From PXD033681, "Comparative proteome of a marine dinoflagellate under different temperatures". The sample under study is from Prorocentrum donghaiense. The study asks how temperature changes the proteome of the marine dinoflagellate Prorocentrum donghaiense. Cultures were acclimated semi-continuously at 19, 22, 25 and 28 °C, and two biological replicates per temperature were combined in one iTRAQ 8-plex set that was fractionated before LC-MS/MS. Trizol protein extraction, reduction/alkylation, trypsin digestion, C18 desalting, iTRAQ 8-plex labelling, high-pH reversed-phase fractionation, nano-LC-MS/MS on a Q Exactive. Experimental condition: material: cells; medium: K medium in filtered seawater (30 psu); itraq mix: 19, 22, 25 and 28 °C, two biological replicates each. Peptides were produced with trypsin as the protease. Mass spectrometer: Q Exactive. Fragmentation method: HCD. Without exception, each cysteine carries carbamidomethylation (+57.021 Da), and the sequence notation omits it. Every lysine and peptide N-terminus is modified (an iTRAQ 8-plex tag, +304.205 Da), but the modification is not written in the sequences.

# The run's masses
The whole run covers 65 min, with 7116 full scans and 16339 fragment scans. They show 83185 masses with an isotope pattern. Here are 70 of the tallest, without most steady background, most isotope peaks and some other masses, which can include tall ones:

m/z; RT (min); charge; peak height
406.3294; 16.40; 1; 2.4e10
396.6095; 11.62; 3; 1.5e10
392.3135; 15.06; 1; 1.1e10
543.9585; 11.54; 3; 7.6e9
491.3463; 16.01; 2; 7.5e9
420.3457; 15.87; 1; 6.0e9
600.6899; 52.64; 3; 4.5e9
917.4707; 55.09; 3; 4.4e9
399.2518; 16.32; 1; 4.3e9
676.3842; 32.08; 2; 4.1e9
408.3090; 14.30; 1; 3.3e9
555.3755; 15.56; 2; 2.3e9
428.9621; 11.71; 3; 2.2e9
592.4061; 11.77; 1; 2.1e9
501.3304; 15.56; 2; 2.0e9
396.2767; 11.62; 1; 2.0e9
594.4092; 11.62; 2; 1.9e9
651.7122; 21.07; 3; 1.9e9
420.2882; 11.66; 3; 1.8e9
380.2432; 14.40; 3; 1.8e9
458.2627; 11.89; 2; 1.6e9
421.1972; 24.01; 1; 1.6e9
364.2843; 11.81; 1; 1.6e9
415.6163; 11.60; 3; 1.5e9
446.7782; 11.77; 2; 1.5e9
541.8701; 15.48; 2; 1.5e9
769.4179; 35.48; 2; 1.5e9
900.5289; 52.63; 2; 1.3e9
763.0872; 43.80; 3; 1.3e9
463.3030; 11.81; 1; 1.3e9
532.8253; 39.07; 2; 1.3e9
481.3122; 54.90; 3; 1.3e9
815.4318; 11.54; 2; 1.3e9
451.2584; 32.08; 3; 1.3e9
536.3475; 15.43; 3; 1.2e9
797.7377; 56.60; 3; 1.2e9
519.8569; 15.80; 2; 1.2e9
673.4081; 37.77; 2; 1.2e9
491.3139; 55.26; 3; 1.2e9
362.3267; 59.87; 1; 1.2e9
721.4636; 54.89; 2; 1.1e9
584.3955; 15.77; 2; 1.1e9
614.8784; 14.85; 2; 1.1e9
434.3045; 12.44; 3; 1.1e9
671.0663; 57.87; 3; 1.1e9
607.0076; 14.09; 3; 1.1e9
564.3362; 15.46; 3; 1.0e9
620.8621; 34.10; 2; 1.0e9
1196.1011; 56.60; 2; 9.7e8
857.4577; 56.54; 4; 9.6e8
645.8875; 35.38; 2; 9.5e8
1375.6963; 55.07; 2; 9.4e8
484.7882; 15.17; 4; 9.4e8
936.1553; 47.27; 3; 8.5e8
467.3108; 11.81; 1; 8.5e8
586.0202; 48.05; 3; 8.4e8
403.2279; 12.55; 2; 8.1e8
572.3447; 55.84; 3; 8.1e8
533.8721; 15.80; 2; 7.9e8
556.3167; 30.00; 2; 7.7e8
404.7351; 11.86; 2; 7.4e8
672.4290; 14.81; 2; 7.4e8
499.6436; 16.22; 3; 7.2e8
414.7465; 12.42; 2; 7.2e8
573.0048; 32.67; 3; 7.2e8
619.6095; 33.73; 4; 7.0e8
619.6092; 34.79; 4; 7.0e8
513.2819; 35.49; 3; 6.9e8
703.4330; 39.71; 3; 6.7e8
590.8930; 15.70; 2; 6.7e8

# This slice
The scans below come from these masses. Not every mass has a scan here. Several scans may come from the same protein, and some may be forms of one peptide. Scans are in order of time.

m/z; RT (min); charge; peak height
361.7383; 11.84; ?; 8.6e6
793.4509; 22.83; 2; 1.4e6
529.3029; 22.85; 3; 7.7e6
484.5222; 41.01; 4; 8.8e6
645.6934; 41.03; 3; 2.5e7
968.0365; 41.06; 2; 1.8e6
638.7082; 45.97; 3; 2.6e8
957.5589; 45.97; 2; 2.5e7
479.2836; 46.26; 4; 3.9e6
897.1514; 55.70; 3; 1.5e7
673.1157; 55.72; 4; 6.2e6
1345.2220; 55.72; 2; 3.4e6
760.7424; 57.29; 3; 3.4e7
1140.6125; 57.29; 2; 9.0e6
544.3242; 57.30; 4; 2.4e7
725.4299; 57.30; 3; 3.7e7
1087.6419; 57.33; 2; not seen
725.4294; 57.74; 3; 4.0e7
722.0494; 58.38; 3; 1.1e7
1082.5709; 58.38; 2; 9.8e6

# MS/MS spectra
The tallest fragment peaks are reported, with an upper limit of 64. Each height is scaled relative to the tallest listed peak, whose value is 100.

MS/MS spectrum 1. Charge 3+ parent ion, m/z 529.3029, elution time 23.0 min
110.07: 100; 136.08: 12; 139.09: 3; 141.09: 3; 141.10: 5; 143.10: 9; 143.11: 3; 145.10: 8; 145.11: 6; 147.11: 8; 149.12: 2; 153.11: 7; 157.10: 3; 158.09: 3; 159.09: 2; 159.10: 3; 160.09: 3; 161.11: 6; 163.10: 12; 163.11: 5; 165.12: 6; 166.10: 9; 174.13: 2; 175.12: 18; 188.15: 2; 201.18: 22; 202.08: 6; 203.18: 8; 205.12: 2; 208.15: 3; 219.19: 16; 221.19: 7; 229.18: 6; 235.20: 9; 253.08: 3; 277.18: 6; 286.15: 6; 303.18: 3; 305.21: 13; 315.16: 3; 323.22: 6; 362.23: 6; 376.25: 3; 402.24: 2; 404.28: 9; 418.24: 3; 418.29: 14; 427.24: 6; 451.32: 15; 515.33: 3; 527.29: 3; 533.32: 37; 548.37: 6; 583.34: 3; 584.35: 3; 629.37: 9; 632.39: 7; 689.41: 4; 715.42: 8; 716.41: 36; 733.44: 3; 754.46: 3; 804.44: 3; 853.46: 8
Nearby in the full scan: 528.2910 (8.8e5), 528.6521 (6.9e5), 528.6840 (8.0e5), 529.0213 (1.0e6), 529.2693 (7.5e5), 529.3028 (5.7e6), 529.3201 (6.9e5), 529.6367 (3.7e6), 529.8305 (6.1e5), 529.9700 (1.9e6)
Identified fragments: immonium H 110.07 | b2 533.32 | y6 716.41 | y1 175.12 | b1 418.29 | cleaved tag 305.21 | y5 629.37 | y7 853.46 | b4-18 715.42 | b3 632.39 | y7^2 427.24 | int SN 202.08 | y2-17 286.15 | y1-17 158.09 | y7-18^2 418.24 | b4 733.44 | y4 515.33 | y2 303.18 | y9^2 527.29 | int SNL 315.16 | y3 402.24
Peptide candidates:
1) LDVTHSNLVQR, 0.99
Protein: CAP-Gly domain-containing protein (PCOR1329_LOCUS39408, A0ABN9TJ15, Prorocentrum cordatum)

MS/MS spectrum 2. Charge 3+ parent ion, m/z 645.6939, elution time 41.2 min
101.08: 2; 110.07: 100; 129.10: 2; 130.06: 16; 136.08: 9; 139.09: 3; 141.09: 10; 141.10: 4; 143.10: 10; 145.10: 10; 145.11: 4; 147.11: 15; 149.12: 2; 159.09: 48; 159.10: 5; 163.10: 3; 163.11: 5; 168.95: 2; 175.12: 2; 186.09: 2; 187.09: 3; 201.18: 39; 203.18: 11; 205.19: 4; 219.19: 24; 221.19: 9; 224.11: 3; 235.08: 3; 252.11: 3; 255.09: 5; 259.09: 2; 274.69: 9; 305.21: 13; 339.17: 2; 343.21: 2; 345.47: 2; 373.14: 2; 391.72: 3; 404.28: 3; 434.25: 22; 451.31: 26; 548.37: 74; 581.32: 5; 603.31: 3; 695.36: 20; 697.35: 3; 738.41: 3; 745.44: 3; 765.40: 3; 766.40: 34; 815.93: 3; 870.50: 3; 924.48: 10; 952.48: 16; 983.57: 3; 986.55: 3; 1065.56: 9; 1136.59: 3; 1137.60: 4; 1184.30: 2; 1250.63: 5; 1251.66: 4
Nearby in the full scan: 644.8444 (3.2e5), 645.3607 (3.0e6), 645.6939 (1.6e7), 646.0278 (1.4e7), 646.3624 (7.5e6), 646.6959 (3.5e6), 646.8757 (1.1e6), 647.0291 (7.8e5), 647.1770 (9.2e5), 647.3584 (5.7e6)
Identified fragments: immonium H 110.07 | y2 548.37 | immonium W 159.09 | b4 766.40 | y1 451.31 | b1 434.25 | b3 695.36 | b5 952.48 | cleaved tag 305.21 | a5 924.48 | y2^2 274.69 | b6 1065.56 | b2 581.32 | b8 1250.63 | b7 M+1 1137.60 | b7 1136.59 | a4 738.41 | int NH 252.11 | y6 983.57 | y5 870.50 | int NH-28 224.11 | y4-17^2 391.72 | int NA 186.09 | y3^2 343.21
Peptide candidates:
1) EFNAWLANHPK, 0.99
Protein: Caffeoyl-CoA O-methyltransferase (PCOR1329_LOCUS10927, A0ABN9QDI3, Prorocentrum cordatum)

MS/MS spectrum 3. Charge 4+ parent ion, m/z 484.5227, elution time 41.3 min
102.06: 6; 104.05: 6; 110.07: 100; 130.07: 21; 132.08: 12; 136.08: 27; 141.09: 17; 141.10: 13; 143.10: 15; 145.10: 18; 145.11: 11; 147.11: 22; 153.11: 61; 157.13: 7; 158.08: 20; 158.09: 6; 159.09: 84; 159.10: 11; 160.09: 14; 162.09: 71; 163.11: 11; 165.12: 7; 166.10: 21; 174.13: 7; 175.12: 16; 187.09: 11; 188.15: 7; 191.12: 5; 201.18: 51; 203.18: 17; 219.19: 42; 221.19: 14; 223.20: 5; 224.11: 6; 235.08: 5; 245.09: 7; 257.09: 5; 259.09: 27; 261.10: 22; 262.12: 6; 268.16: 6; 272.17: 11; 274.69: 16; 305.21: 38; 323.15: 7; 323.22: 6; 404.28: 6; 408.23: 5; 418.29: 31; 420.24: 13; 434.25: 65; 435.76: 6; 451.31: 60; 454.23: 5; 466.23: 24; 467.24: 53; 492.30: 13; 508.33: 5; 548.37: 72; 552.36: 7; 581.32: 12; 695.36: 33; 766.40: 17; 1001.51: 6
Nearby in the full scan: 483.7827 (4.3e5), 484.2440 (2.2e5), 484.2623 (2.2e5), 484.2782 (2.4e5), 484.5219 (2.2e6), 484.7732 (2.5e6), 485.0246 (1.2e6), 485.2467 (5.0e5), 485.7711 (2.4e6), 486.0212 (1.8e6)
Same neutral mass as scan 2, in a different charge state and at about the same time. The peaks in common include scan 2's b1, b2, b3, b4, y1, y2 and y2^2.
Identified fragments: immonium H 110.07 | immonium W 159.09 | y2 548.37 | b1 434.25 | y1 451.31 | cleaved tag 305.21 | b3 695.36 | b4 766.40 | y2^2 274.69 | y6^2 492.30 | b2 581.32 | int ANH 323.15 | y5^2 435.76 | immonium E 102.06
Peptide candidates:
1) EFNAWLANHPK, 0.99
Protein: Caffeoyl-CoA O-methyltransferase (PCOR1329_LOCUS10927, A0ABN9QDI3, Prorocentrum cordatum)

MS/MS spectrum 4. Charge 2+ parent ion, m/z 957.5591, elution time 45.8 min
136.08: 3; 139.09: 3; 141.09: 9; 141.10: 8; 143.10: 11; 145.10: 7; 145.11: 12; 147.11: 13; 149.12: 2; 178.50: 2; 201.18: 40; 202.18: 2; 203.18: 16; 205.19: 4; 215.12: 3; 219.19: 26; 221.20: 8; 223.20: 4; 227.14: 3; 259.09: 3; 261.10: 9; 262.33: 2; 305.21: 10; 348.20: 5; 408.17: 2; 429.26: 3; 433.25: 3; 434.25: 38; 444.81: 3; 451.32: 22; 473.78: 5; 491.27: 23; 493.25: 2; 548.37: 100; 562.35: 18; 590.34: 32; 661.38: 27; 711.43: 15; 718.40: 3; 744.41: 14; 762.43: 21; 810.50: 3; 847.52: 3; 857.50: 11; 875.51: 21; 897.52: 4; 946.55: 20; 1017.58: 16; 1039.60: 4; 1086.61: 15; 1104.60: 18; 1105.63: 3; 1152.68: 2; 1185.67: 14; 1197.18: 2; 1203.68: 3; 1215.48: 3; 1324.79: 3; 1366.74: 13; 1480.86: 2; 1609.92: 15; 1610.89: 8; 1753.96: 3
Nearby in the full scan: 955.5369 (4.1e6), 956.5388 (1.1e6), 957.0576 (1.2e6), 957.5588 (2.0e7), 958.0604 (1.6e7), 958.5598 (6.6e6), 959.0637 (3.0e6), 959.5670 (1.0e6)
Identified fragments: y2 548.37 | b1 434.25 | b3 590.34 | b4 661.38 | b2 491.27 | y1 451.32 | b6 875.51 | b5 762.43 | b7 946.55 | b9 1104.60 | a3 562.35 | b8 1017.58 | b9-18 1086.61 | y3 711.43 | b10-18 1185.67 | b5-18 744.41 | b11 1366.74 | b6-18 857.50 | cleaved tag 305.21 | y7 1039.60 | y5 897.52 | y10 1324.79 | immonium Y 136.08 | a6 847.52 | b10 1203.68 | y4 810.50 | y12 1480.86 | y8 1152.68
Peptide candidates:
1) EGVATLAASVYPK, 0.99
Protein: pyruvate, water dikinase (PCOR1329_LOCUS26242, A0ABN9S5X5, Prorocentrum cordatum)

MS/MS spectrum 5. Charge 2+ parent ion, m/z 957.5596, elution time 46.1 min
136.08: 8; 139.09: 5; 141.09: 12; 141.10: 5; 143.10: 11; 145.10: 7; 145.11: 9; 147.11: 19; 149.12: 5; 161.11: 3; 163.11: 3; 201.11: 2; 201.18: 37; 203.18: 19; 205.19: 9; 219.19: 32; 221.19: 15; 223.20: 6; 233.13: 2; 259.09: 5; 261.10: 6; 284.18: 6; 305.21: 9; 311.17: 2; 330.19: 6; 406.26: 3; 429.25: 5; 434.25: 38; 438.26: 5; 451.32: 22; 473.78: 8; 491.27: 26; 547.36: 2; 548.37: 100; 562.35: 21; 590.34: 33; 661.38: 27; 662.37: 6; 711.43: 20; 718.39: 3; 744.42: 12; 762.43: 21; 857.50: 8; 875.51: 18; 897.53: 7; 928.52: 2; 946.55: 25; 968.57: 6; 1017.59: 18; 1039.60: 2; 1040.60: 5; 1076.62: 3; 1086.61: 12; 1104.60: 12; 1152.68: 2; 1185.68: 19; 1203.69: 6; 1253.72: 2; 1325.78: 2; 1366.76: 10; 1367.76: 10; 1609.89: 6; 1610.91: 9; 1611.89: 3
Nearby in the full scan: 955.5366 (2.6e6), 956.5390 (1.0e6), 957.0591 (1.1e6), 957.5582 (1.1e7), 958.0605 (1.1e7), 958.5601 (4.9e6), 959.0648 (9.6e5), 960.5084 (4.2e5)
Same precursor as scan 4 and at about the same time. Recurring here: scan 4's b10, b11, y1, y2, y3, y5, y7 and y8.
Identified fragments: y2 548.37 | b1 434.25 | b3 590.34 | b4 661.38 | b2 491.27 | b7 946.55 | y1 451.32 | a3 562.35 | b5 762.43 | y3 711.43 | b10-18 1185.68 | b8 1017.59 | b6 875.51 | b9-18 1086.61 | b9 1104.60 | b5-18 744.42 | b11 M+1 1367.76 | b11 1366.76 | cleaved tag 305.21 | immonium Y 136.08 | b6-18 857.50 | y5 897.53 | b10 1203.69 | y6 968.57 | a9 1076.62 | a1 406.26 | y7 1039.60 | y9 1253.72 | b7-18 928.52 | y8 1152.68
Peptide candidates:
1) EGVATLAASVYPK, 0.99
Protein: pyruvate, water dikinase (PCOR1329_LOCUS26242, A0ABN9S5X5, Prorocentrum cordatum)

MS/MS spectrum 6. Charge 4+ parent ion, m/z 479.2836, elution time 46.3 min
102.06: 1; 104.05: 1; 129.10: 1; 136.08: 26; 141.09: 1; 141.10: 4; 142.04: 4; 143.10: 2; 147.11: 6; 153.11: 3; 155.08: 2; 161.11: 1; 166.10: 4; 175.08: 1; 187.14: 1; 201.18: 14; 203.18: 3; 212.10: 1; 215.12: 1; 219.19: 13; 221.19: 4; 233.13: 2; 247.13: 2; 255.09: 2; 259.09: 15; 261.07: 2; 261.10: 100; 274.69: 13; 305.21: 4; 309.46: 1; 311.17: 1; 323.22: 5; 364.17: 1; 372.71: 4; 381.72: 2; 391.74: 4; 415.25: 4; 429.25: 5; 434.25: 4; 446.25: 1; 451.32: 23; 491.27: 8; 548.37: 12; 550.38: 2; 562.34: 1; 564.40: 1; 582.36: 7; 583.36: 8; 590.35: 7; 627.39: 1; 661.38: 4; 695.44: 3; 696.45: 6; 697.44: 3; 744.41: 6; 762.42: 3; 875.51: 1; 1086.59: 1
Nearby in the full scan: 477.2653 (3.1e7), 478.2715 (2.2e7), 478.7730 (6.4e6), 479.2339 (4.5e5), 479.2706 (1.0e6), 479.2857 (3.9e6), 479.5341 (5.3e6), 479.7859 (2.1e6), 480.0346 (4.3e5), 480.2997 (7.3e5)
Same neutral mass as scan 5, at another charge and at about the same time. Recurring here: scan 5's b1, b2, b3, b4, b5, b6, y1 and y2.
Identified fragments: immonium Y 136.08 | y1 451.32 | y2^2 274.69 | y2 548.37 | b2 491.27 | b3 590.35 | b5-18 744.41 | cleaved tag 305.21 | b1 434.25 | b4 661.38 | b5 762.42 | b6 875.51 | a3 562.34 | y9^2 627.39 | b9-18 1086.59 | immonium E 102.06
Peptide candidates:
1) EGVATLAASVYPK, 0.99
Protein: pyruvate, water dikinase (PCOR1329_LOCUS26242, A0ABN9S5X5, Prorocentrum cordatum)

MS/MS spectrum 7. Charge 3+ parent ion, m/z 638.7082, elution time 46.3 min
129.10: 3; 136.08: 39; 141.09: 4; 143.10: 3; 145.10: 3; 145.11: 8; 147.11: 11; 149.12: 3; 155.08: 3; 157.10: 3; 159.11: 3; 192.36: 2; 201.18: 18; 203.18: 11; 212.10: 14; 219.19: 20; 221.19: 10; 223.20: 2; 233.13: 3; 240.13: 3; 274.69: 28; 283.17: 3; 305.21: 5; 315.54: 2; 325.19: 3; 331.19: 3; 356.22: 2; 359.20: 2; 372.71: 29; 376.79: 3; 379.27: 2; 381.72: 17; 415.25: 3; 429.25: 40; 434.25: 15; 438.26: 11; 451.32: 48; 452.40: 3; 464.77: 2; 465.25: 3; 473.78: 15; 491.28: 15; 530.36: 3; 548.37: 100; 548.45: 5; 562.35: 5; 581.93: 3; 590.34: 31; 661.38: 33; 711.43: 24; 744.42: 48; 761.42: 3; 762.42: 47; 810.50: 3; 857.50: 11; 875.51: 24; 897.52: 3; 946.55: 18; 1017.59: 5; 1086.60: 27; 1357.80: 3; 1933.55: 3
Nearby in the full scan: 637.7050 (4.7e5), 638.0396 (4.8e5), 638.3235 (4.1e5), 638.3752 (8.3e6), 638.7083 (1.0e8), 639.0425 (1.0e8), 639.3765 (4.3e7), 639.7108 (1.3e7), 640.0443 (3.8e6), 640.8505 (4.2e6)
Same neutral mass as scan 4, in a different charge state. Shared peaks include scan 4's b6, b7, b8, y1, y2, y3, y4 and y5.
Identified fragments: y2 548.37 | b5-18 744.42 | y1 451.32 | b5 762.42 | immonium Y 136.08 | b4 661.38 | b3 590.34 | y2^2 274.69 | b9-18 1086.60 | y3 711.43 | b6 875.51 | b7 946.55 | b2 491.28 | b1 434.25 | b6-18 857.50 | cleaved tag 305.21 | b8 1017.59 | a3 562.35 | y4 810.50 | int GV-28 129.10 | y5 897.52 | int GV 157.10 | y2-18 530.36 | y3^2 356.22
Peptide candidates:
1) EGVATLAASVYPK, 0.99
Protein: pyruvate, water dikinase (PCOR1329_LOCUS26242, A0ABN9S5X5, Prorocentrum cordatum)

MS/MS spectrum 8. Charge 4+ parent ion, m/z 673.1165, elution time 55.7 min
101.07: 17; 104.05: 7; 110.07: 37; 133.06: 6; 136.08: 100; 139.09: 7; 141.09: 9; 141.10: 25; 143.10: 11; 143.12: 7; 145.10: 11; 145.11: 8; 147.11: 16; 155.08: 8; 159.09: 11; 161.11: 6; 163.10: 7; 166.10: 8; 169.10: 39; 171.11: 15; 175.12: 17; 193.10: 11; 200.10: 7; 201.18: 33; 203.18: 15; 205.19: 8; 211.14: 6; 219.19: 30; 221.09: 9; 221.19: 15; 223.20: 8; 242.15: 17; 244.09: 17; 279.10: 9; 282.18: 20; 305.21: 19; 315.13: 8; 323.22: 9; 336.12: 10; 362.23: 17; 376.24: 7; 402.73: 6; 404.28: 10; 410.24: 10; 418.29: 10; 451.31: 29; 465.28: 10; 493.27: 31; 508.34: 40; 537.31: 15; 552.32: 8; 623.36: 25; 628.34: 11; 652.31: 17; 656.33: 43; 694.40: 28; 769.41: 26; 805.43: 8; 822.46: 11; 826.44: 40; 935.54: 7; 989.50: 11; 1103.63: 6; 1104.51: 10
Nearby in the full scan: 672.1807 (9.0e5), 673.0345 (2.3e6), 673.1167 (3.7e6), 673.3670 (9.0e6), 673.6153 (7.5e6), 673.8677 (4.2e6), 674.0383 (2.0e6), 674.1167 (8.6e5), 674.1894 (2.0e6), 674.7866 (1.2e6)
Identified fragments: immonium Y 136.08 | b3 656.33 | y2 508.34 | b5 826.44 | int PA 169.10 | b2 493.27 | y1 451.31 | y4 694.40 | b4 769.41 | y3 623.36 | int PA-28 141.10 | int ALP 282.18 | cleaved tag 305.21 | b1 362.23 | int DQ 244.09 | int LQ 242.15 | immonium Q 101.07 | int LG 171.11 | b6 989.50 | int GY-28 193.10 | y5 822.46 | a3 628.34 | int PALQ 410.24 | int GYD 336.12 | a2 465.28 | int GY 221.09 | int YD 279.10 | y5-17 805.43 | y8^2 552.32 | int DQA 315.13 | int LG-28 143.12 | immonium M 104.05 | y6 935.54 | int QA 200.10 | y8 1103.63 | int LP 211.14 | y5-18^2 402.73
Peptide candidates:
1) GMYLGYDQAVALPALQADGK, 0.99
Protein: Uncharacterized protein (PCOR1329_LOCUS5913, A0ABN9PTQ1, Prorocentrum cordatum)

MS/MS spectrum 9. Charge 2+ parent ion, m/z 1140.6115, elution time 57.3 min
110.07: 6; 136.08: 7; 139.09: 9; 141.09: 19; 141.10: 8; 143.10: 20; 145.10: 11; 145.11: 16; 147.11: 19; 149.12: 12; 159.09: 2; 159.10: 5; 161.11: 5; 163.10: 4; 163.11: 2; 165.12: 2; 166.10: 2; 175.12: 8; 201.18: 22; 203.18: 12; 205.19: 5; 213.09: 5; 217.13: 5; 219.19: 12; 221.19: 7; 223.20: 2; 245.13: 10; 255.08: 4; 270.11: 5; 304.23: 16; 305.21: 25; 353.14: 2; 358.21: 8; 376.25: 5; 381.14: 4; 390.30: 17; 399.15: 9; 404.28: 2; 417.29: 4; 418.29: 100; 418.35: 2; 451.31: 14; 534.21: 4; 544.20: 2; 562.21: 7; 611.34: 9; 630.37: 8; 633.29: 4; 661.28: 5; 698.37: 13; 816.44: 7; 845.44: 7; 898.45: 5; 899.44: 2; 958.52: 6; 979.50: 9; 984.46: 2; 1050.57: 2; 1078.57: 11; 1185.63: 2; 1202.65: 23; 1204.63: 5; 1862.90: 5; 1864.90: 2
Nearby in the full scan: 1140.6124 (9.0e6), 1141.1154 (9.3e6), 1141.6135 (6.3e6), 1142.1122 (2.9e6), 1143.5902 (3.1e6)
Identified fragments: b1 418.29 | cleaved tag 305.21 | y7 1202.65 | a1 390.30 | y1 451.31 | y3 698.37 | b7 1078.57 | int PDGE 399.15 | b6 979.50 | y2 611.34 | b3 630.37 | int PDGEY 562.21 | immonium Y 136.08 | y4 845.44 | b5 816.44 | y5 958.52 | y13 1862.90 | int PDGEYV 661.28 | int PDG 270.11 | a7 1050.57 | y7-17 1185.63
Peptide candidates:
1) LPDGEYVPFLFSCK, 0.99
Protein: Uncharacterized protein (PCOR1329_LOCUS5913, A0ABN9PTQ1, Prorocentrum cordatum)

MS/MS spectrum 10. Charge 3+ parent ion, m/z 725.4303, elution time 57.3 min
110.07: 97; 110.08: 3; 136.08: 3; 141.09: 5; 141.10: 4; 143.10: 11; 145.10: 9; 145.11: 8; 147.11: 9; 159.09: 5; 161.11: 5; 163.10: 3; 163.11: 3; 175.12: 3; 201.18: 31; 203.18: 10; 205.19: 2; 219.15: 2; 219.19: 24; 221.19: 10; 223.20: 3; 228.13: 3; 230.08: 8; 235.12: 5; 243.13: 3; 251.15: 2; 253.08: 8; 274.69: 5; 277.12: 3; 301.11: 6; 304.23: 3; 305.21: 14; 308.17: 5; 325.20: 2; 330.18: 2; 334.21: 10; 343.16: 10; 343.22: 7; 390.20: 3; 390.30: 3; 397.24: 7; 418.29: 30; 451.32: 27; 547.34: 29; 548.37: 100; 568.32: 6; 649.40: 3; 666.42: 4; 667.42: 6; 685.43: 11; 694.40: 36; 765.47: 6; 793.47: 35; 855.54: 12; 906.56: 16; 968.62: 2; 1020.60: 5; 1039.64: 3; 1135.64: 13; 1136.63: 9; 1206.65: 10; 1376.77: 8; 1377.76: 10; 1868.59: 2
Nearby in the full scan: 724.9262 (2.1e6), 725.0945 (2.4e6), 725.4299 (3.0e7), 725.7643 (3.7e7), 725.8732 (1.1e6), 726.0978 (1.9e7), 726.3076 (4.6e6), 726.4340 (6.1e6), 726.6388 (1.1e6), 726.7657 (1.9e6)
Identified fragments: y2 548.37 | immonium H 110.07 | b3 694.40 | b4 793.47 | b1 418.29 | b2 547.34 | y1 451.32 | b5 906.56 | cleaved tag 305.21 | y5 855.54 | y3 685.43 | int INN[+0.9840] 343.16 | b10 M+1 1377.76 | int NN[+0.9840] 230.08 | b10 1376.77 | y3^2 343.22 | int NN[+0.9840]A 301.11 | a4 765.47 | y3-18 667.42 | int HP 235.12 | b6 1020.60 | int GIH 308.17 | y2^2 274.69 | a3 666.42 | int EF 277.12 | int IN 228.13 | a1 390.30 | int IH 251.15 | y6 968.62
Peptide candidates:
1) LEFVINN[+0.9840]AIGIHPK, 0.98
Protein: pyruvate, water dikinase (PCOR1329_LOCUS26242, A0ABN9S5X5, Prorocentrum cordatum)

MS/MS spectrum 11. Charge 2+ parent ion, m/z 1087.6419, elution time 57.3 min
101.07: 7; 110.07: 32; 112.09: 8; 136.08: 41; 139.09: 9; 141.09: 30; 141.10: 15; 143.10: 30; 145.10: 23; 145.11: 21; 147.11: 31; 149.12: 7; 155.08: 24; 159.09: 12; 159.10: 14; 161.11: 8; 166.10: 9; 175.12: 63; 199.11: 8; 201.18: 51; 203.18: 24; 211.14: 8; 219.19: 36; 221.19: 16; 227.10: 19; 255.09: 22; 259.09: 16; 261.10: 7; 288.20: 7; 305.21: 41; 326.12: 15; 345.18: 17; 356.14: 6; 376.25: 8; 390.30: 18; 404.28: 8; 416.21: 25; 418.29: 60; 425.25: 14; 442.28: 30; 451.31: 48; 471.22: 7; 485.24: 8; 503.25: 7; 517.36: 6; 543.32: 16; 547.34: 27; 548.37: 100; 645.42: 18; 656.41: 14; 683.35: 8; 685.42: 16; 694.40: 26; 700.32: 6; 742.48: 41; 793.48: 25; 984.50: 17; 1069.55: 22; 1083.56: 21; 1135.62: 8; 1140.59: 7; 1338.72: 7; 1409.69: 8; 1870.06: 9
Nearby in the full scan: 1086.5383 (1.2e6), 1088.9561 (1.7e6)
The same neutral mass as scan 10, at another charge and at about the same time. The peaks in common include that scan's b1, b2, b3, b4, y1, y2 and y3.
Identified fragments: y2 548.37 | b1 418.29 | y1 451.31 | cleaved tag 305.21 | immonium H 110.07 | b2 547.34 | b3 694.40 | b4 793.48 | a1 390.30 | y3 685.42 | b7 1135.62
Peptide candidates:
1) LEFVINN[+0.9840]AIGIHPK, 0.65
2) LEFVIN[+0.9840]NAIGIHPK, 0.25
Too few site-determining ions to place the modification firmly.
Protein: pyruvate, water dikinase (PCOR1329_LOCUS26242, A0ABN9S5X5, Prorocentrum cordatum)

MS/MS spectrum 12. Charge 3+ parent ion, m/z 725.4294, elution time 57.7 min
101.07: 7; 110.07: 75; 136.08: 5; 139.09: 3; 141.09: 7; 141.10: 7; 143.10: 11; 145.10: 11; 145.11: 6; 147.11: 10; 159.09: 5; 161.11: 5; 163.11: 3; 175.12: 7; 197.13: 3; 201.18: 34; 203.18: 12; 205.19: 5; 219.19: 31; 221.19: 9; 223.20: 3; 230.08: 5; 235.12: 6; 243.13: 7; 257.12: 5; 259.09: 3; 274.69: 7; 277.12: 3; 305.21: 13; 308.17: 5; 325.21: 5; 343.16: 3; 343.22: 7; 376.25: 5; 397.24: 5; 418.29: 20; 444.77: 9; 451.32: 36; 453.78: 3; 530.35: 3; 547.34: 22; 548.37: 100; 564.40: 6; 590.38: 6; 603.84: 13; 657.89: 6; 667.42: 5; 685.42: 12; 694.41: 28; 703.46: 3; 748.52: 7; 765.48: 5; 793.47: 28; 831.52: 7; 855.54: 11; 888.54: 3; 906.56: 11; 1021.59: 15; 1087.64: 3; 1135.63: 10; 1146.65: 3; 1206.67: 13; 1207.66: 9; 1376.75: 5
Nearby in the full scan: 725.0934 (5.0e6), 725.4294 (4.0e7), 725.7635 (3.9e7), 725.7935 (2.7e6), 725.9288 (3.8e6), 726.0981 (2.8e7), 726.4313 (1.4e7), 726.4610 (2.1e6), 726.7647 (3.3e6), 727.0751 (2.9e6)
Same precursor as scan 10 and at about the same time. A modification may sit on another residue here, which would move the fragments between the two sites. Shared peaks include that scan's b5, b10, y1, y2, y2^2, y3, y3^2 and y5.
Identified fragments: y2 548.37 | immonium H 110.07 | y1 451.32 | b4 793.47 | b3 694.41 | b2 547.34 | b1 418.29 | b6 1021.59 | b8 1206.67 | cleaved tag 305.21 | y3 685.42 | b5 906.56 | y5 855.54 | b7 1135.63 | y3^2 343.22 | y2^2 274.69 | int HP 235.12 | int N[+0.9840]N 230.08 | b10 1376.75 | int GIH 308.17 | y3-18 667.42 | a4 765.48 | int EF 277.12 | precursor^2 1087.64 | int IN[+0.9840]N 343.16 | b5-18 888.54
Peptide candidates:
1) LEFVIN[+0.9840]NAIGIHPK, 0.95
Protein: pyruvate, water dikinase (PCOR1329_LOCUS26242, A0ABN9S5X5, Prorocentrum cordatum)

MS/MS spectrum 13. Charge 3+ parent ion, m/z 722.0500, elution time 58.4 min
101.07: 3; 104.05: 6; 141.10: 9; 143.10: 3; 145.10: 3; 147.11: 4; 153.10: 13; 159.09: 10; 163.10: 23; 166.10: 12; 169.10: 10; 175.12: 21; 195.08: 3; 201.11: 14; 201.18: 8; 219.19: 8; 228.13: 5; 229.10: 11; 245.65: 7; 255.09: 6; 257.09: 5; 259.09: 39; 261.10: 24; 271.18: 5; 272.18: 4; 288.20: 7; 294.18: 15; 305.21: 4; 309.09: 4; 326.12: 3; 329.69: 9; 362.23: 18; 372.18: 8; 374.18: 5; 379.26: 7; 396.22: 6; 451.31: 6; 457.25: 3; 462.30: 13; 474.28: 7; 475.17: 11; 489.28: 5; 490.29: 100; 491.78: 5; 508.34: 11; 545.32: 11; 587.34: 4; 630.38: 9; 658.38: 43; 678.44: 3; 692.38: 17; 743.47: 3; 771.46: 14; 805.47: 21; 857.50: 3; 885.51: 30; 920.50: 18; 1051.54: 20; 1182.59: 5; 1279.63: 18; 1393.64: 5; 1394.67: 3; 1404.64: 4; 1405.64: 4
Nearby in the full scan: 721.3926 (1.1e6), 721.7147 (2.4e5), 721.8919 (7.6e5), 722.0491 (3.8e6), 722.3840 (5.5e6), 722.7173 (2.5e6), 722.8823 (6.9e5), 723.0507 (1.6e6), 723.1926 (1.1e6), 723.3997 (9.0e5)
Identified fragments: b2 490.29 | b4 658.38 | b6 885.51 | y1 175.12 | y6 805.47 | y8 1051.54 | y7 920.50 | b1 362.23 | y10 1279.63 | y5 692.38 | int PM-28 201.11 | b5 771.46 | a2 462.30 | int PM 229.10 | int PMMD 475.17 | y4 545.32 | immonium W 159.09 | int PA 169.10 | int PA-28 141.10 | a4 630.38 | y3 474.28 | y2 288.20 | immonium M 104.05 | int PAIN 396.22 | y2-17 271.18 | y9 1182.59 | int IN 228.13 | cleaved tag 305.21 | b3 587.34 | y3-17 457.25 | immonium Q 101.07 | a5 743.47
Peptide candidates:
1) GQPAINPMMDIFAWIR, 0.99
Protein: Isopropylmalate dehydrogenase-like domain-containing protein (PCOR1329_LOCUS9169, A0ABN9Q9L2, Prorocentrum cordatum)

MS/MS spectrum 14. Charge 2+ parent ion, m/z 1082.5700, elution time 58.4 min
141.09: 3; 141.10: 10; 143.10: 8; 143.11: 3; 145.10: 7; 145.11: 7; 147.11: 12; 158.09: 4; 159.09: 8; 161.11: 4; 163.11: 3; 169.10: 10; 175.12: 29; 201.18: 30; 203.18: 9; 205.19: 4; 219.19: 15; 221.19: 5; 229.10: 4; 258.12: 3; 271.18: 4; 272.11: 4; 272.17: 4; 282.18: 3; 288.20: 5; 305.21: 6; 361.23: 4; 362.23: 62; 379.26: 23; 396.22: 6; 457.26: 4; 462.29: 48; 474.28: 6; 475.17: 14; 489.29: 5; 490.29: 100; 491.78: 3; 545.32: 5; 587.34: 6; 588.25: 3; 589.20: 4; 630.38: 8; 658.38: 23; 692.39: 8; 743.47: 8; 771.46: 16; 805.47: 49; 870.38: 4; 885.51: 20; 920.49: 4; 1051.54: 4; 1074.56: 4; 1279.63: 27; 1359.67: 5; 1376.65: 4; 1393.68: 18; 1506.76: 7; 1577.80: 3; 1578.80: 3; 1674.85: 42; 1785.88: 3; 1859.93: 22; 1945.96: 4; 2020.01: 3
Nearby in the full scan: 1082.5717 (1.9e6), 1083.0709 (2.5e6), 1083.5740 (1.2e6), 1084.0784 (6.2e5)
Same neutral mass as scan 13, in a different charge state and at about the same time. The peaks in common include that scan's y2, y3, y4, y5, y6, y7, y8 and y10.
Identified fragments: b2 490.29 | b1 362.23 | y6 805.47 | a2 462.29 | y14 1674.85 | y1 175.12 | y10 1279.63 | b4 658.38 | b14-17 1859.93 | b6 885.51 | y11 1393.68 | b5 771.46 | int PMMD 475.17 | int PA-28 141.10 | int PA 169.10 | immonium W 159.09 | a4 630.38 | a5 743.47 | y5 692.39 | y12 1506.76 | int PAIN 396.22 | y3 474.28 | b3 587.34 | cleaved tag 305.21 | y4 545.32 | b10 1359.67 | y2 288.20 | y2-17 271.18 | y7 920.49 | y3-17 457.26 | y11-17 1376.65 | y8 1051.54 | y1-17 158.09 | int PM 229.10 | y13 M+1 1578.80 | y13 1577.80 | y15-17 1785.88 | int PAI 282.18 | int PMMDI 588.25 | int AW 258.12
Peptide candidates:
1) GQPAINPMMDIFAWIR, 0.99
Protein: Isopropylmalate dehydrogenase-like domain-containing protein (PCOR1329_LOCUS9169, A0ABN9Q9L2, Prorocentrum cordatum)

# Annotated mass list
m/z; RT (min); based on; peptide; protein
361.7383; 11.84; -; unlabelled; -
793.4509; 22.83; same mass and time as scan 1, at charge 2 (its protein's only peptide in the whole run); LDVTHSNLVQR; CAP-Gly domain-containing protein (A0ABN9TJ15) (rests on one peptide)
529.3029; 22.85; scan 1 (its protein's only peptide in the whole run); LDVTHSNLVQR; CAP-Gly domain-containing protein (A0ABN9TJ15) (rests on one peptide)
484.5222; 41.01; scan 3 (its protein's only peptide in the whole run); EFNAWLANHPK; Caffeoyl-CoA O-methyltransferase (A0ABN9QDI3) (rests on one peptide)
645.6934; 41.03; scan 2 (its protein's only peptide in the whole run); EFNAWLANHPK; Caffeoyl-CoA O-methyltransferase (A0ABN9QDI3) (rests on one peptide)
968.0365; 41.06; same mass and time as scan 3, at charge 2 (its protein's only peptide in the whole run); EFNAWLANHPK; Caffeoyl-CoA O-methyltransferase (A0ABN9QDI3) (rests on one peptide)
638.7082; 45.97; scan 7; EGVATLAASVYPK; pyruvate, water dikinase (A0ABN9S5X5)
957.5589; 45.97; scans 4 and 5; EGVATLAASVYPK; pyruvate, water dikinase (A0ABN9S5X5)
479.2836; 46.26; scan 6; EGVATLAASVYPK; pyruvate, water dikinase (A0ABN9S5X5)
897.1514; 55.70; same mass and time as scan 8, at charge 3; GMYLGYDQAVALPALQADGK; Uncharacterized protein (A0ABN9PTQ1)
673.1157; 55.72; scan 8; GMYLGYDQAVALPALQADGK; Uncharacterized protein (A0ABN9PTQ1)
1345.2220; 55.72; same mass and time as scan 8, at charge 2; GMYLGYDQAVALPALQADGK; Uncharacterized protein (A0ABN9PTQ1)
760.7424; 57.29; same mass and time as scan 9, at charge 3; LPDGEYVPFLFSCK; Uncharacterized protein (A0ABN9PTQ1)
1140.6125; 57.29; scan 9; LPDGEYVPFLFSCK; Uncharacterized protein (A0ABN9PTQ1)
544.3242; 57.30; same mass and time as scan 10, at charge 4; LEFVINN[+0.9840]AIGIHPK; pyruvate, water dikinase (A0ABN9S5X5)
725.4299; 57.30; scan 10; LEFVINN[+0.9840]AIGIHPK; pyruvate, water dikinase (A0ABN9S5X5)
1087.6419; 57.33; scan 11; LEFVINN[+0.9840]AIGIHPK (site uncertain); pyruvate, water dikinase (A0ABN9S5X5)
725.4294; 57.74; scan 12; LEFVIN[+0.9840]NAIGIHPK; pyruvate, water dikinase (A0ABN9S5X5)
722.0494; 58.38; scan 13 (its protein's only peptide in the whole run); GQPAINPMMDIFAWIR; Isopropylmalate dehydrogenase-like domain-containing protein (A0ABN9Q9L2) (rests on one peptide)
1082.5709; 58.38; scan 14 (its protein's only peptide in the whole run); GQPAINPMMDIFAWIR; Isopropylmalate dehydrogenase-like domain-containing protein (A0ABN9Q9L2) (rests on one peptide)

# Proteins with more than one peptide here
- Scans 4, 5, 6, 7, 10, 11 and 12: 2 peptides of pyruvate, water dikinase (PCOR1329_LOCUS26242, A0ABN9S5X5, Prorocentrum cordatum). These scans cover residues 600-613 and 649-661 of its 880 residues.
- Scans 8 and 9: 2 peptides of Uncharacterized protein (PCOR1329_LOCUS5913, A0ABN9PTQ1, Prorocentrum cordatum). These scans cover residues 184-197 and 235-254 of its 642 residues.